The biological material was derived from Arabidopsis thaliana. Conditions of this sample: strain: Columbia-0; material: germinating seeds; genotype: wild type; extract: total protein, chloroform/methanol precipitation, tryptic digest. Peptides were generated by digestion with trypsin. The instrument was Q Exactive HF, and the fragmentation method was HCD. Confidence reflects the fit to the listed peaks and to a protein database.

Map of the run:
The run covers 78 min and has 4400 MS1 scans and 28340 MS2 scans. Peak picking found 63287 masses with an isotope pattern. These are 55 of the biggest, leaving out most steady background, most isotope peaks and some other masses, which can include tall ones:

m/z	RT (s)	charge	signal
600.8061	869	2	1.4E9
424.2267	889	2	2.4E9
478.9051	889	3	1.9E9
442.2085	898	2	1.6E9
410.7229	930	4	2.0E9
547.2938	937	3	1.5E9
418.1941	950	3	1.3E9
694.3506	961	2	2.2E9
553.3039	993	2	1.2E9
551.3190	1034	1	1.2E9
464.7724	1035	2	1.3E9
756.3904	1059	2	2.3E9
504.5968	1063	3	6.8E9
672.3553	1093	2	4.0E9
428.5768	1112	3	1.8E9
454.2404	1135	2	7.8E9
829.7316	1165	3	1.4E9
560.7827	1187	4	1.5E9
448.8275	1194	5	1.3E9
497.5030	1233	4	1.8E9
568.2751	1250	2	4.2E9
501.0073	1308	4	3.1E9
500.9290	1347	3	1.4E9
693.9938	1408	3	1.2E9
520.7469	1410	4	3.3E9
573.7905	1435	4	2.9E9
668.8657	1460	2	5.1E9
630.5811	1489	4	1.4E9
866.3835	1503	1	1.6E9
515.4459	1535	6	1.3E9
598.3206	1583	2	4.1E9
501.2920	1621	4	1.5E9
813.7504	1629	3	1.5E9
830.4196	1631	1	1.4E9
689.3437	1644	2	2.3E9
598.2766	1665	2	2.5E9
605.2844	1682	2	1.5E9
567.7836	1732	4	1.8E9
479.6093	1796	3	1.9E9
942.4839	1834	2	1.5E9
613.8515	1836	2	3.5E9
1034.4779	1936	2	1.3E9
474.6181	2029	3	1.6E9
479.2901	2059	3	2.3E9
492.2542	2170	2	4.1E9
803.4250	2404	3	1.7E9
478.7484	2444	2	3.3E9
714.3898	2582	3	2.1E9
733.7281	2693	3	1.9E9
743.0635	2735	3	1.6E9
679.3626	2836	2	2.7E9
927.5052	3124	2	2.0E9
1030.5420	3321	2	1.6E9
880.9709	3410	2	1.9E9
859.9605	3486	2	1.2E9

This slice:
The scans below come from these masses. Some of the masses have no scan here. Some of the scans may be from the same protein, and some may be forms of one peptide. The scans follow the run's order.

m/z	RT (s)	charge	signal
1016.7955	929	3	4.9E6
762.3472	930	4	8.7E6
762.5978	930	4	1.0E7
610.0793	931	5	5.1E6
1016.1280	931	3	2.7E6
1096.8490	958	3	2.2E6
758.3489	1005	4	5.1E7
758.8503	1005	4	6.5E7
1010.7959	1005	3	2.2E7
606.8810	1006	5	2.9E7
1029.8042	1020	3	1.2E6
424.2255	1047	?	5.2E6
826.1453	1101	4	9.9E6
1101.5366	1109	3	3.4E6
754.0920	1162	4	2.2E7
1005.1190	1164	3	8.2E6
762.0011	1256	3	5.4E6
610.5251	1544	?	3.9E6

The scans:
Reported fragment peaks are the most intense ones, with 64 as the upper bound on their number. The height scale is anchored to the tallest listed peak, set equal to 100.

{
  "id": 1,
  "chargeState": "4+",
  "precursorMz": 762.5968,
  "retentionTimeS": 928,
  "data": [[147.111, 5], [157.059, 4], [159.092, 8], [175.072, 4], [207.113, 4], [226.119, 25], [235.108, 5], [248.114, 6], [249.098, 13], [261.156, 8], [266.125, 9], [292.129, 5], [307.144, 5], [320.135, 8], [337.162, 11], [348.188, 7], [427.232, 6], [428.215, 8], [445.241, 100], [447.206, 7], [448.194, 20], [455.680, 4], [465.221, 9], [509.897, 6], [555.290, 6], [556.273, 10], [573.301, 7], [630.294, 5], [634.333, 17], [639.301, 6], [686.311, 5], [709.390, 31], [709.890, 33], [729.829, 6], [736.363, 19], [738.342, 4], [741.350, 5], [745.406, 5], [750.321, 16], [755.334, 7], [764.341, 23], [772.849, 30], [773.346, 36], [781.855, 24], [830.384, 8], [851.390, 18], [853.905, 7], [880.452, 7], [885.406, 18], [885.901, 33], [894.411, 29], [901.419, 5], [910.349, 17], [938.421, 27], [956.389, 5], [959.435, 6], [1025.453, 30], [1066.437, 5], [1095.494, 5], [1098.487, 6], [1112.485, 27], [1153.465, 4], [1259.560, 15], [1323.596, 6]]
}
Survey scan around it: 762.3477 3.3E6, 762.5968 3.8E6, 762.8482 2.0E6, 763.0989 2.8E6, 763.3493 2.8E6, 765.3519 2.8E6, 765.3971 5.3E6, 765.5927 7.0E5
Ions assigned: y1 = 147.111, int. SS = 175.072, int. FS-CO = 207.113, int. QP = 226.119, int. FS = 235.108, b2-H2O = 248.114, b2-NH3 = 249.098, y2 = 261.156, b2 = 266.125, int. YQ = 292.129, b3-NH3 = 320.135, b3 = 337.162, y3 = 348.188, y4-H2O = 427.232, y4-NH3 = 428.215, y4 = 445.241, b4-H2O = 447.206, b4-NH3 = 448.194, b4 = 465.221, y5-H2O = 555.290, y5-NH3 = 556.273, y5 = 573.301, b12-NH3++ = 686.311, b13-NH3++ = 729.829, y6 = 736.363, b13++ = 738.342, b14-H2O++ = 772.849, b14-NH3++ = 773.346, b14++ = 781.855, b15++ = 830.384, y7 = 851.390, b16-H2O++ = 885.406, b16-NH3++ = 885.901, b16++ = 894.411, y8 = 938.421, b17-NH3++ = 959.435, y9 = 1025.453, b20++ = 1098.487, y10 = 1112.485, y11 = 1259.560
Potential peptides:
1. QHAQPGKEHVM(ox)ESSPQFSSSDYQPSNK isolated at M+1 (leaning)
2. QHAQP(ox)GKEHVMESSPQFSSSDYQPSNK isolated at M+1 (doubtful)

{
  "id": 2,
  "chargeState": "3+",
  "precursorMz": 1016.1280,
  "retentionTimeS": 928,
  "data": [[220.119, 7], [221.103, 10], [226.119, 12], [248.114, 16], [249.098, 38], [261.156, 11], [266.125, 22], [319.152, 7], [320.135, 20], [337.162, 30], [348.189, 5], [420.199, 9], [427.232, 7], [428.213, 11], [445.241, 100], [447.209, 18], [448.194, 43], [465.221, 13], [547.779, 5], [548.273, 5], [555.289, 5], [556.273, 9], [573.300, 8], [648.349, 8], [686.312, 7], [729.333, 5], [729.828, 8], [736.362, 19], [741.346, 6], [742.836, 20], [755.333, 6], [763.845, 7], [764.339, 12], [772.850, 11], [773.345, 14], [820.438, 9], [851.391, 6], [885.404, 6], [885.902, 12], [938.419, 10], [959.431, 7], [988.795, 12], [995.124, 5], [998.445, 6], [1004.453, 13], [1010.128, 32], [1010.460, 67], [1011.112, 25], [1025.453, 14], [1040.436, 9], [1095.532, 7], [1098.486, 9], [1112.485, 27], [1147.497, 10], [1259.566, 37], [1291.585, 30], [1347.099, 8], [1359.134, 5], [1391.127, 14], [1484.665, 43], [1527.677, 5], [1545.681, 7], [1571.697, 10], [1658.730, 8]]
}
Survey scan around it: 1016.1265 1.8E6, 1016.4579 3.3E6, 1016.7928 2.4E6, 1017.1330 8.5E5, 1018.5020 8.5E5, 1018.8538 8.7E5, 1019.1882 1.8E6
Ions assigned: int. QP = 226.119, b2-H2O = 248.114, b2-NH3 = 249.098, y2 = 261.156, b2 = 266.125, b3-H2O = 319.152, b3-NH3 = 320.135, b3 = 337.162, y3 = 348.189, y4-H2O = 427.232, y4-NH3 = 428.213, y4 = 445.241, b4-H2O = 447.209, b4-NH3 = 448.194, b4 = 465.221, b10-H2O++ = 547.779, b10-NH3++ = 548.273, y5-H2O = 555.289, y5-NH3 = 556.273, y5 = 573.300, int. PGKEHV = 648.349, b12-NH3++ = 686.312, b13-H2O++ = 729.333, b13-NH3++ = 729.828, y6 = 736.362, y13++ = 742.836, b14-H2O++ = 772.850, b14-NH3++ = 773.345, y7 = 851.391, b16-H2O++ = 885.404, b16-NH3++ = 885.902, y8 = 938.419, b17-NH3++ = 959.431, precursor-H2O+++ = 1010.128, precursor-H2O+++ isotope = 1010.460, y9 = 1025.453, b10-NH3 = 1095.532, b20++ = 1098.486, y10 = 1112.485, b21-NH3++ = 1147.497, y23++ = 1291.585, y24-NH3++ = 1347.099, y25-CH4SO++ = 1359.134, y25++ = 1391.127, y13 = 1484.665, b14-NH3 = 1545.681, y14 = 1571.697, y15 = 1658.730
Potential peptides:
1. QHAQPGKEHVM(ox)ESSPQFSSSDYQPSNK (confident)

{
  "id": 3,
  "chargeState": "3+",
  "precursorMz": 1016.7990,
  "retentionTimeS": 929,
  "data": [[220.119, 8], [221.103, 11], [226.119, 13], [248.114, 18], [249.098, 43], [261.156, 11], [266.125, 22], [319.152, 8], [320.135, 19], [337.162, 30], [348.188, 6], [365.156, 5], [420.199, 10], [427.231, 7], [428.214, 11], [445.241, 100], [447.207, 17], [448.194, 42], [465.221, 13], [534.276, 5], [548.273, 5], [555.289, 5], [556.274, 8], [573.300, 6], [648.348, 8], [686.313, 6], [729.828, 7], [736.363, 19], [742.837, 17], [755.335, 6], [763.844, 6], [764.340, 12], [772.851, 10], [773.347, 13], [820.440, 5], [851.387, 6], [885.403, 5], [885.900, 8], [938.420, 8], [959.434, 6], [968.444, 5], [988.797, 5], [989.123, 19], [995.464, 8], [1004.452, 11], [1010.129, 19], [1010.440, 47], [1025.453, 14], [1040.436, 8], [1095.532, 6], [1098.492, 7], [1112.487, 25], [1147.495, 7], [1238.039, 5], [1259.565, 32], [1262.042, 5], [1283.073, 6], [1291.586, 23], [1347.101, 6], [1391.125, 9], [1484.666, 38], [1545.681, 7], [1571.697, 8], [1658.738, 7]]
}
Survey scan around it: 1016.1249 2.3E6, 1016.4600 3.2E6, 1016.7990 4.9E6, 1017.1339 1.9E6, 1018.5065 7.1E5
Ions assigned: int. QP = 226.119, b2-H2O = 248.114, b2-NH3 = 249.098, y2 = 261.156, b2 = 266.125, b3-H2O = 319.152, b3-NH3 = 320.135, b3 = 337.162, y3 = 348.188, y4-H2O = 427.231, y4-NH3 = 428.214, y4 = 445.241, b4-H2O = 447.207, b4-NH3 = 448.194, b4 = 465.221, b10-NH3++ = 548.273, y5-H2O = 555.289, y5-NH3 = 556.274, y5 = 573.300, int. PGKEHV = 648.348, b12-NH3++ = 686.313, b13-NH3++ = 729.828, y6 = 736.363, y13++ = 742.837, b14-H2O++ = 772.851, b14-NH3++ = 773.347, y7 = 851.387, b16-H2O++ = 885.403, b16-NH3++ = 885.900, y8 = 938.420, b17-NH3++ = 959.434, precursor-H2O+++ = 1010.129, y9 = 1025.453, b10-NH3 = 1095.532, b20++ = 1098.492, y10 = 1112.487, b21-NH3++ = 1147.495, y11 = 1259.565, y23-NH3++ = 1283.073, y23++ = 1291.586, y24-NH3++ = 1347.101, y25++ = 1391.125, y13 = 1484.666, b14-NH3 = 1545.681, y14 = 1571.697, y15 = 1658.738
Potential peptides:
1. QHAQPGKEHVM(ox)ESSPQFSSSDYQPSNK isolated at M+2 (confident)

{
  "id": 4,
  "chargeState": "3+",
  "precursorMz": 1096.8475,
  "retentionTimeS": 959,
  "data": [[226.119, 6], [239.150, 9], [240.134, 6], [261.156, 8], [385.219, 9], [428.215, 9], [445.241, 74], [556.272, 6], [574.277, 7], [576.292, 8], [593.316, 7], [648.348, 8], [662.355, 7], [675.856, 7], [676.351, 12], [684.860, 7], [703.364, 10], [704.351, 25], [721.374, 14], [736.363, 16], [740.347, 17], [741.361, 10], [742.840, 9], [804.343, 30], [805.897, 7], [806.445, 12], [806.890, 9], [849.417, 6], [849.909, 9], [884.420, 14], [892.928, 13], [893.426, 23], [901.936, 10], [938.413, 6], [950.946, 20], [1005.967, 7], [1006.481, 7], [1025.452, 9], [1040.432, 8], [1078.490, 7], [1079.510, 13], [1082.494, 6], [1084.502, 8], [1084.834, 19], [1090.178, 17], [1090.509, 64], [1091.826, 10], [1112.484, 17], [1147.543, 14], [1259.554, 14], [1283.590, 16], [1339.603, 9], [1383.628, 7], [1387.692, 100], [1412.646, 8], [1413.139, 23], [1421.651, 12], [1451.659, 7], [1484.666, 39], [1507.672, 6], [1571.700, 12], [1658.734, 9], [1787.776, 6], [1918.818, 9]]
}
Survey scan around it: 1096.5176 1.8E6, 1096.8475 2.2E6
Ions assigned: int. QP = 226.119, b2-H2O = 239.150, b2-NH3 = 240.134, y2 = 261.156, b3 = 385.219, y4-NH3 = 428.215, y4 = 445.241, y5-NH3 = 556.272, b5-NH3 = 576.292, b5 = 593.316, int. PGKEHV = 648.348, b12-H2O++ = 675.856, b12-NH3++ = 676.351, b12++ = 684.860, b6-H2O = 703.364, b6-NH3 = 704.351, b6 = 721.374, y6 = 736.363, y13++ = 742.840, b14-H2O++ = 805.897, b15-H2O++ = 849.417, b15-NH3++ = 849.909, b16-H2O++ = 892.928, b16-NH3++ = 893.426, b16++ = 901.936, y8 = 938.413, b18-NH3++ = 1005.967, y9 = 1025.452, b19-NH3++ = 1079.510, precursor-H2O+++ = 1090.178, precursor-NH3+++ = 1090.509, y10 = 1112.484, y11 = 1259.554, y23++ = 1283.590, b25-H2O++ = 1412.646, b25-NH3++ = 1413.139, b25++ = 1421.651, y26++ = 1451.659, y13 = 1484.666, y14 = 1571.700, y15 = 1658.734, y16 = 1787.776, y17 = 1918.818
Potential peptides:
1. QKQHAQPGKEHVMESSPQFSSSDYQPSNK isolated at M+2 (confident)

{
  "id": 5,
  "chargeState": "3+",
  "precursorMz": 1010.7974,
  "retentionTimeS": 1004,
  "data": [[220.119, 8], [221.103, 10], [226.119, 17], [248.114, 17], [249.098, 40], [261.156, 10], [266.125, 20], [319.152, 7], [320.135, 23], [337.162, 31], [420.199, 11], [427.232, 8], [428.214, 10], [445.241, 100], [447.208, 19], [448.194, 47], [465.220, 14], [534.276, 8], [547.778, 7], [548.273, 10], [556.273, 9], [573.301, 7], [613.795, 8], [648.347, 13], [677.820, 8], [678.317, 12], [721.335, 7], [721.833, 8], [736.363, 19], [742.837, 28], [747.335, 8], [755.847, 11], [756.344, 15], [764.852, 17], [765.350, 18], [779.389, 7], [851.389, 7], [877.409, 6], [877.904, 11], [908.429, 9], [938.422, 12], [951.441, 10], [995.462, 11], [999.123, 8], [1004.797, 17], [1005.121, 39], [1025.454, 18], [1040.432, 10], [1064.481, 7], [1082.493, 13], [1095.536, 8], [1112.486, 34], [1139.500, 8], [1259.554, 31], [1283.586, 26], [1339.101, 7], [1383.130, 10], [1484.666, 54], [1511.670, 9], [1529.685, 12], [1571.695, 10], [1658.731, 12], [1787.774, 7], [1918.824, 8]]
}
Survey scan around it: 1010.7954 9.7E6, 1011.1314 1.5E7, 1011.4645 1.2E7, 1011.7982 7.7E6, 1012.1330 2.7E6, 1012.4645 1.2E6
Against scan 2, this peptide measures about 15.99 Da lighter. Shared peaks include scan 2's y7, y8, y9, y10, y13, y13++, y14 and y15. Shifted by that mass, divided by the ion's charge: that scan's y23++ to 1283.586, y25++ to 1383.130.
Ions assigned: int. QP = 226.119, b2-H2O = 248.114, b2-NH3 = 249.098, y2 = 261.156, b2 = 266.125, b3-H2O = 319.152, b3-NH3 = 320.135, b3 = 337.162, y4-H2O = 427.232, y4-NH3 = 428.214, y4 = 445.241, b4-H2O = 447.208, b4-NH3 = 448.194, b4 = 465.220, b10-H2O++ = 547.778, b10-NH3++ = 548.273, y5-NH3 = 556.273, y5 = 573.301, b11-NH3++ = 613.795, int. PGKEHV = 648.347, b12-H2O++ = 677.820, b12-NH3++ = 678.317, b13-H2O++ = 721.335, b13-NH3++ = 721.833, y6 = 736.363, y13++ = 742.837, b14-H2O++ = 764.852, b14-NH3++ = 765.350, y7 = 851.389, b16-H2O++ = 877.409, b16-NH3++ = 877.904, y8 = 938.422, b17-NH3++ = 951.441, precursor-H2O+++ = 1004.797, precursor-NH3+++ = 1005.121, y9 = 1025.454, b10-NH3 = 1095.536, y10 = 1112.486, b21-NH3++ = 1139.500, y11 = 1259.554, y23++ = 1283.586, y24-NH3++ = 1339.101, y25++ = 1383.130, y13 = 1484.666, b14-NH3 = 1529.685, y14 = 1571.695, y15 = 1658.731, y16 = 1787.774, y17 = 1918.824
Potential peptides:
1. QHAQPGKEHVMESSPQFSSSDYQPSNK (confident)

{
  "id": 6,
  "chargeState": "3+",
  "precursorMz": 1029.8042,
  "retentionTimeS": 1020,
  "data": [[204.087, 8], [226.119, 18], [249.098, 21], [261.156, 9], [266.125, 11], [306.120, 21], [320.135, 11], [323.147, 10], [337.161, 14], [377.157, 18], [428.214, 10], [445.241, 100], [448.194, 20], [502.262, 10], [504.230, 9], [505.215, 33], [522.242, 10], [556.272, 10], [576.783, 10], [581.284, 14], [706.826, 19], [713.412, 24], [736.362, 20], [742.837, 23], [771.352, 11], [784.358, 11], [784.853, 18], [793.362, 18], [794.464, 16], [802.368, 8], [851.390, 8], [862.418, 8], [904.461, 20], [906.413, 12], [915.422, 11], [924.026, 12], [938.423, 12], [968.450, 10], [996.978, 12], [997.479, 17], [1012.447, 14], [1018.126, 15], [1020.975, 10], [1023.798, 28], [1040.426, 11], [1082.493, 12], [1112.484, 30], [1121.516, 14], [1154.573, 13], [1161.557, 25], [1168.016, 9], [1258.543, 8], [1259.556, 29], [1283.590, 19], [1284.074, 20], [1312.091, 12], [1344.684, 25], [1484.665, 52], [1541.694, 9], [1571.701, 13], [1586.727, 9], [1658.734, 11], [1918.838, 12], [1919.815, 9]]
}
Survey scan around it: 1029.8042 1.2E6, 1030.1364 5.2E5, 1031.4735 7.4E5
Ions assigned: int. QP = 226.119, y2 = 261.156, int. H(cam)A = 266.125, b2-NH3 = 306.120, b2 = 323.147, b3-NH3 = 377.157, y4-NH3 = 428.214, y4 = 445.241, b4-H2O = 504.230, b4-NH3 = 505.215, b4 = 522.242, y5-NH3 = 556.272, b10-NH3++ = 576.783, b12-NH3++ = 706.826, y6 = 736.362, y13++ = 742.837, b14-H2O++ = 793.362, b14++ = 802.368, y7 = 851.390, b16-NH3++ = 906.413, y8 = 938.423, precursor-H2O+++ = 1023.798, y10 = 1112.484, b21-NH3++ = 1168.016, y11 = 1259.556, y23++ = 1283.590, y13 = 1484.665, y14 = 1571.701, y15 = 1658.734
Potential peptides:
1. QH(cam)AQPGKEHVMESSPQFSSSDYQPSNK (doubtful)
2. QHAQPGKEH(cam)VMESSPQFSSSDYQPSNK (doubtful)
3. QHAQPGK(cam)EHVMESSPQFSSSDYQPSNK (doubtful)

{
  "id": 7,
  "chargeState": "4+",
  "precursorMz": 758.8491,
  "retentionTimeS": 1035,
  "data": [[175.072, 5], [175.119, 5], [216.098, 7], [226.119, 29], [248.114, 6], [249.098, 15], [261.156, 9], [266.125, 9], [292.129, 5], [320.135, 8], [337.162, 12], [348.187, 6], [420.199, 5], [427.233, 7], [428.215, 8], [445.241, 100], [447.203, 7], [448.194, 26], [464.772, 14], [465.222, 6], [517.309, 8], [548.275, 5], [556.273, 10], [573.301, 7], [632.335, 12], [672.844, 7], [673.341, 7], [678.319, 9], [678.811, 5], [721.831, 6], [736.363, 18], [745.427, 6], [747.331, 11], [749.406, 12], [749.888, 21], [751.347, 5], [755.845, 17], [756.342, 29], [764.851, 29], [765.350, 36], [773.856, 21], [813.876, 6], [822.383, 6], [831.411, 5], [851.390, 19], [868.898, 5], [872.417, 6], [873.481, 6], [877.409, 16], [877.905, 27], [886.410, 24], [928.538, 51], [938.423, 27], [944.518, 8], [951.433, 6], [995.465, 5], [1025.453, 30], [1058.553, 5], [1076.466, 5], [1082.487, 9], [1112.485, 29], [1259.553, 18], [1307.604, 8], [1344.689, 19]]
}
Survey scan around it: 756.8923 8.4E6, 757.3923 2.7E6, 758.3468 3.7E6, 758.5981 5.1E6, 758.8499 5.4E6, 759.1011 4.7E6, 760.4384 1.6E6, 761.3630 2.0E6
Ions assigned: int. SS = 175.072, int. QP = 226.119, b2-H2O = 248.114, b2-NH3 = 249.098, y2 = 261.156, b2 = 266.125, int. YQ = 292.129, b3-NH3 = 320.135, b3 = 337.162, y3 = 348.187, y4-H2O = 427.233, y4-NH3 = 428.215, y4 = 445.241, b4-NH3 = 448.194, b4 = 465.222, b10-NH3++ = 548.275, y5-NH3 = 556.273, y5 = 573.301, b13-NH3++ = 721.831, y6 = 736.363, b14-H2O++ = 764.851, b14-NH3++ = 765.350, b14++ = 773.856, b15-NH3++ = 813.876, b15++ = 822.383, y7 = 851.390, b16-H2O++ = 877.409, b16-NH3++ = 877.905, b16++ = 886.410, y8 = 938.423, b17-NH3++ = 951.433, y9 = 1025.453, y10 = 1112.485, y11 = 1259.553
Potential peptides:
1. QHAQPGKEHVMESSPQFSSSDYQPSNK isolated at M+2 (confident)

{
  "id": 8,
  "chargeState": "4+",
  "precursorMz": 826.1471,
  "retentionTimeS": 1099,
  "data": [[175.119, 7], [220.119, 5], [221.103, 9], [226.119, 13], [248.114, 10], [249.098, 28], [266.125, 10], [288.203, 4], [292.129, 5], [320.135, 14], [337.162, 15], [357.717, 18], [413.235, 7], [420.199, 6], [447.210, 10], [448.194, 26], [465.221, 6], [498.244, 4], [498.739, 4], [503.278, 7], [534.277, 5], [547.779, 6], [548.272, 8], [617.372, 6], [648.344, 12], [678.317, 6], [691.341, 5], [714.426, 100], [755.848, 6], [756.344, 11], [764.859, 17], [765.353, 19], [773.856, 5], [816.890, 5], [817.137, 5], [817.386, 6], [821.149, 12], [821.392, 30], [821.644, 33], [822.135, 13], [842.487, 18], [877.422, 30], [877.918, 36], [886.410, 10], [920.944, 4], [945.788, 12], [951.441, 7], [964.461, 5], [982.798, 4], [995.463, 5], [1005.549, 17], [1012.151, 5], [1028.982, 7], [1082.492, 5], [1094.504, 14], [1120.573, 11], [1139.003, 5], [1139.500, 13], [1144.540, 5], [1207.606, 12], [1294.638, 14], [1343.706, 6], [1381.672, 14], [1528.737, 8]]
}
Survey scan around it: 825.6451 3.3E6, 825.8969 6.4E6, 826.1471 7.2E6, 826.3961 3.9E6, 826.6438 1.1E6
Ions assigned: y1 = 175.119, int. QP = 226.119, b2-H2O = 248.114, b2-NH3 = 249.098, b2 = 266.125, y2 = 288.203, int. YQ = 292.129, b3-NH3 = 320.135, b3 = 337.162, y6++ = 357.717, y7-NH3++ = 413.235, b4-H2O = 447.210, b4-NH3 = 448.194, b4 = 465.221, b9-H2O++ = 498.244, b9-NH3++ = 498.739, y8++ = 503.278, b10-H2O++ = 547.779, b10-NH3++ = 548.272, y5 = 617.372, int. PGKEHV = 648.344, b12-NH3++ = 678.317, y12++ = 691.341, y6 = 714.426, b14++ = 773.856, precursor-NH3++++ = 821.392, precursor-NH3++++ isotope = 821.644, y7 = 842.487, y15++ = 877.422, y15++ isotope = 877.918, b16++ = 886.410, y16++ = 920.944, y25+++ = 945.788, b17-NH3++ = 951.441, y17++ = 964.461, y8 = 1005.549, y27+++ = 1012.151, y18++ = 1028.982, y19++ = 1094.504, y9 = 1120.573, b21-H2O++ = 1139.003, b21-NH3++ = 1139.500, y10 = 1207.606, y11 = 1294.638, y12 = 1381.672, y13 = 1528.737
Potential peptides:
1. QHAQPGKEHVMESSPQFSSSDYQPSNKLR isolated at M+2 (confident)

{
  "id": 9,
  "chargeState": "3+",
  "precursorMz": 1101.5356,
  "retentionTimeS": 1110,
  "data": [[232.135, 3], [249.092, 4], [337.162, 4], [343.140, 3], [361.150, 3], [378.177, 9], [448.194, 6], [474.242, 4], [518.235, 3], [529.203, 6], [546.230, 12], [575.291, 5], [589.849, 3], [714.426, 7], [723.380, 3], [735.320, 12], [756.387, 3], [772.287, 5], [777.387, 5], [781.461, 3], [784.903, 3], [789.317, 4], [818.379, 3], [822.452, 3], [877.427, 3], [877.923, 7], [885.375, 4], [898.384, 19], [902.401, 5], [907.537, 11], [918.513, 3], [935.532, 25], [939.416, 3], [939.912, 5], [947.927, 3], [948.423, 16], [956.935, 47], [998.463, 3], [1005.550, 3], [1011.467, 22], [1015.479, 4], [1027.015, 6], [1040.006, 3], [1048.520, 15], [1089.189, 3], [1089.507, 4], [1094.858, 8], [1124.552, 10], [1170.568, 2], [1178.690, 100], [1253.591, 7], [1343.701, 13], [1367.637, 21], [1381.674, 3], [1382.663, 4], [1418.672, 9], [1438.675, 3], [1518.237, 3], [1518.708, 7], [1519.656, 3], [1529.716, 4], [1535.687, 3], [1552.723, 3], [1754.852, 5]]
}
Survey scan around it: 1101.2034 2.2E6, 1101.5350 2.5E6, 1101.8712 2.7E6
Ions assigned: b3 = 337.162, b4-NH3 = 448.194, y6 = 714.426, y15++ = 877.427, y15++ isotope = 877.923, y8 = 1005.550, precursor-NH3+++ = 1094.858, y12 = 1381.674
Potential peptides:
1. QHAQPGKEHVMESSPQFSSSDYQPSNKLR isolated at M+3 (doubtful)
2. QHAQPGKEHVMESSPQ(deam)FSSSDYQPSNKLR isolated at M+2 (doubtful)

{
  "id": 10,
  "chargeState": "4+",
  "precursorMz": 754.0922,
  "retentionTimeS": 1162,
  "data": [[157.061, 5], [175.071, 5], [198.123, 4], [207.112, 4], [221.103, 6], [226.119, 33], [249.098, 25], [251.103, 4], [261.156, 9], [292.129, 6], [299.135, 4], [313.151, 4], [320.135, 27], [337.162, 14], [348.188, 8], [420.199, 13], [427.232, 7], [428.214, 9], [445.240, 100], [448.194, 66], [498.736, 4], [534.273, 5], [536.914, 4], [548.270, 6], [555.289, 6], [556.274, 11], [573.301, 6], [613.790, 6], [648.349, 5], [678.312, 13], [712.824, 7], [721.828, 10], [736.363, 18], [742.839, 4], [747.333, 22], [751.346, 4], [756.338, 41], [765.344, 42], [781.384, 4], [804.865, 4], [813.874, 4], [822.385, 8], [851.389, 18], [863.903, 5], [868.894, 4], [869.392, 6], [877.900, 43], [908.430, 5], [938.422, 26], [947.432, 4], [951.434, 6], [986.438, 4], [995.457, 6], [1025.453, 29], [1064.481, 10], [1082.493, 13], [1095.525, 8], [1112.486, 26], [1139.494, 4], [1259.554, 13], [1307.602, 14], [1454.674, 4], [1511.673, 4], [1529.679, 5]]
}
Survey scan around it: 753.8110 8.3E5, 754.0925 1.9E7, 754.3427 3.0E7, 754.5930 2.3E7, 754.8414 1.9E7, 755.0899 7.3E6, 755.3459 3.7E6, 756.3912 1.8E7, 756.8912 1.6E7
Against scan 5, this peptide measures about 17.03 Da lighter. Recurring here: that scan's y5, y6, y7, y8, y9, y10, y11 and y13++. Moved by the same mass: scan 5's b2 to 249.098, b3 to 320.135, b4 to 448.194.
Ions assigned: int. SS-H2O = 157.061, int. SS = 175.071, int. QP-CO = 198.123, a2 = 221.103, int. QP = 226.119, b2 = 249.098, y2 = 261.156, int. YQ = 292.129, int. PSN = 299.135, int. SPQ = 313.151, b3 = 320.135, int. HAQ = 337.162, y3 = 348.188, a4 = 420.199, y4-H2O = 427.232, y4-NH3 = 428.214, y4 = 445.240, b4 = 448.194, b9++ = 498.736, b10++ = 548.270, y5-H2O = 555.289, y5-NH3 = 556.274, y5 = 573.301, b11++ = 613.790, int. PGKEHV = 648.349, b12++ = 678.312, b13-H2O++ = 712.824, b13++ = 721.828, y6 = 736.363, y13++ = 742.839, b14-H2O++ = 756.338, b14++ = 765.344, b15-H2O++ = 804.865, b15++ = 813.874, y7 = 851.389, b16-H2O++ = 868.894, b16-NH3++ = 869.392, b16++ = 877.900, y8 = 938.422, b17++ = 951.434, b18-NH3++ = 986.438, y9 = 1025.453, b10 = 1095.525, y10 = 1112.486, b21++ = 1139.494, y11 = 1259.554, b14-H2O = 1511.673, b14 = 1529.679
Potential peptides:
1. (pyro)-QHAQPGKEHVMESSPQFSSSDYQPSNK (confident)

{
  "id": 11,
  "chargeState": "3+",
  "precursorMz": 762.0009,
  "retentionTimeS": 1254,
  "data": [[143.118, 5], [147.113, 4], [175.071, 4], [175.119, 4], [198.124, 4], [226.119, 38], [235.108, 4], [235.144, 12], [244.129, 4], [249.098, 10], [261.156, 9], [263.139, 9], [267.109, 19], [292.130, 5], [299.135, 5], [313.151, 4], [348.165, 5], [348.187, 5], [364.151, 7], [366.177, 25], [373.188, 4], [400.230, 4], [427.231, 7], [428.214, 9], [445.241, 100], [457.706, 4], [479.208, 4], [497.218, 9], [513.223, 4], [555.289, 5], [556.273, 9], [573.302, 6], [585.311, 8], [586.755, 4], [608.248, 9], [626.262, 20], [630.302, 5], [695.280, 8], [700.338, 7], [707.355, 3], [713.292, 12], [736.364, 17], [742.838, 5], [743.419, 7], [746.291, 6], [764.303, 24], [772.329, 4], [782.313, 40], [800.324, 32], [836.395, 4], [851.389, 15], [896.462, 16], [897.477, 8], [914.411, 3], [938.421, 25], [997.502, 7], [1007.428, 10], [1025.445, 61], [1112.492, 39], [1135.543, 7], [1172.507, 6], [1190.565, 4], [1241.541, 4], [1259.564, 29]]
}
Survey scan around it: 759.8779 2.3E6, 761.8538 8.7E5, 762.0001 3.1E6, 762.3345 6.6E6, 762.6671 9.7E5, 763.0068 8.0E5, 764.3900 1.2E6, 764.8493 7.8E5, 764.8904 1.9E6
Relative to scan 5, the neutral mass is about 746.39 Da lighter. Recurring here: scan 5's y4, y5, y6, y7, y8, y10, y11 and y13++.
Ions assigned: y1 = 147.113, int. SS = 175.071, int. PQ-CO = 198.124, int. PQ = 226.119, int. FS = 235.108, y2-NH3 = 244.129, b2-H2O = 249.098, y2 = 261.156, b2 = 267.109, int. YQ = 292.130, int. PSN = 299.135, int. SPQ = 313.151, b3-H2O = 348.165, y3 = 348.187, b3 = 366.177, int. PQF = 373.188, y4-H2O = 427.231, y4-NH3 = 428.214, y4 = 445.241, b4-H2O = 479.208, b4 = 497.218, b9++ = 513.223, y5-H2O = 555.289, y5-NH3 = 556.273, y5 = 573.302, b10++ = 586.755, b5-H2O = 608.248, b5 = 626.262, b6-H2O = 695.280, b6 = 713.292, y6 = 736.364, y13++ = 742.838, a7 = 772.329, b7-H2O = 782.313, b7 = 800.324, y7 = 851.389, y8 = 938.421, b9-H2O = 1007.428, b9 = 1025.445, y10 = 1112.492, b10 = 1172.507, y11 = 1259.564
Potential peptides:
1. EHVMESSPQFSSSDYQPSNK (confident)

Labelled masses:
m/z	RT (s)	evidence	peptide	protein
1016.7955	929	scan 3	QHAQPGKEHVM(ox)ESSPQFSSSDYQPSNK isolated at M+2	ChlADR1
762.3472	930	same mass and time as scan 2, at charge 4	QHAQPGKEHVM(ox)ESSPQFSSSDYQPSNK	ChlADR1
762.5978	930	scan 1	QHAQPGKEHVM(ox)ESSPQFSSSDYQPSNK isolated at M+1 (site uncertain)	ChlADR1
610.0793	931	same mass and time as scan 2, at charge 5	QHAQPGKEHVM(ox)ESSPQFSSSDYQPSNK	ChlADR1
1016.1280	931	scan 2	QHAQPGKEHVM(ox)ESSPQFSSSDYQPSNK	ChlADR1
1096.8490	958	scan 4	QKQHAQPGKEHVMESSPQFSSSDYQPSNK isolated at M+2	ChlADR1
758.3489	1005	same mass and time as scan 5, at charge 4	QHAQPGKEHVMESSPQFSSSDYQPSNK	ChlADR1
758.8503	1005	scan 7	QHAQPGKEHVMESSPQFSSSDYQPSNK isolated at M+2	ChlADR1
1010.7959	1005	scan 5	QHAQPGKEHVMESSPQFSSSDYQPSNK	ChlADR1
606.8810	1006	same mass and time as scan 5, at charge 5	QHAQPGKEHVMESSPQFSSSDYQPSNK	ChlADR1
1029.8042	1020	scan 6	QH(cam)AQPGKEHVMESSPQFSSSDYQPSNK (only a guess)	ChlADR1, if the peptide is right
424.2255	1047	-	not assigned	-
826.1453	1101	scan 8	QHAQPGKEHVMESSPQFSSSDYQPSNKLR isolated at M+2	ChlADR1
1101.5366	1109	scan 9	QHAQPGKEHVMESSPQFSSSDYQPSNKLR isolated at M+3 (only a guess)	ChlADR1, if the peptide is right
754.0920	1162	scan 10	(pyro)-QHAQPGKEHVMESSPQFSSSDYQPSNK	ChlADR1
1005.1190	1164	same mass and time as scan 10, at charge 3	(pyro)-QHAQPGKEHVMESSPQFSSSDYQPSNK	ChlADR1
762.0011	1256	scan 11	EHVMESSPQFSSSDYQPSNK	ChlADR1
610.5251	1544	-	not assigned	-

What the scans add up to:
- Scans 1, 2, 3, 4, 5, 7, 8, 10 and 11: 4 peptides of NADPH-dependent aldehyde reductase 1, chloroplastic (ChlADR1, Q9FZ42). These scans cover residues 6-36 of its 288 residues. Scans 6 and 9 may belong here too.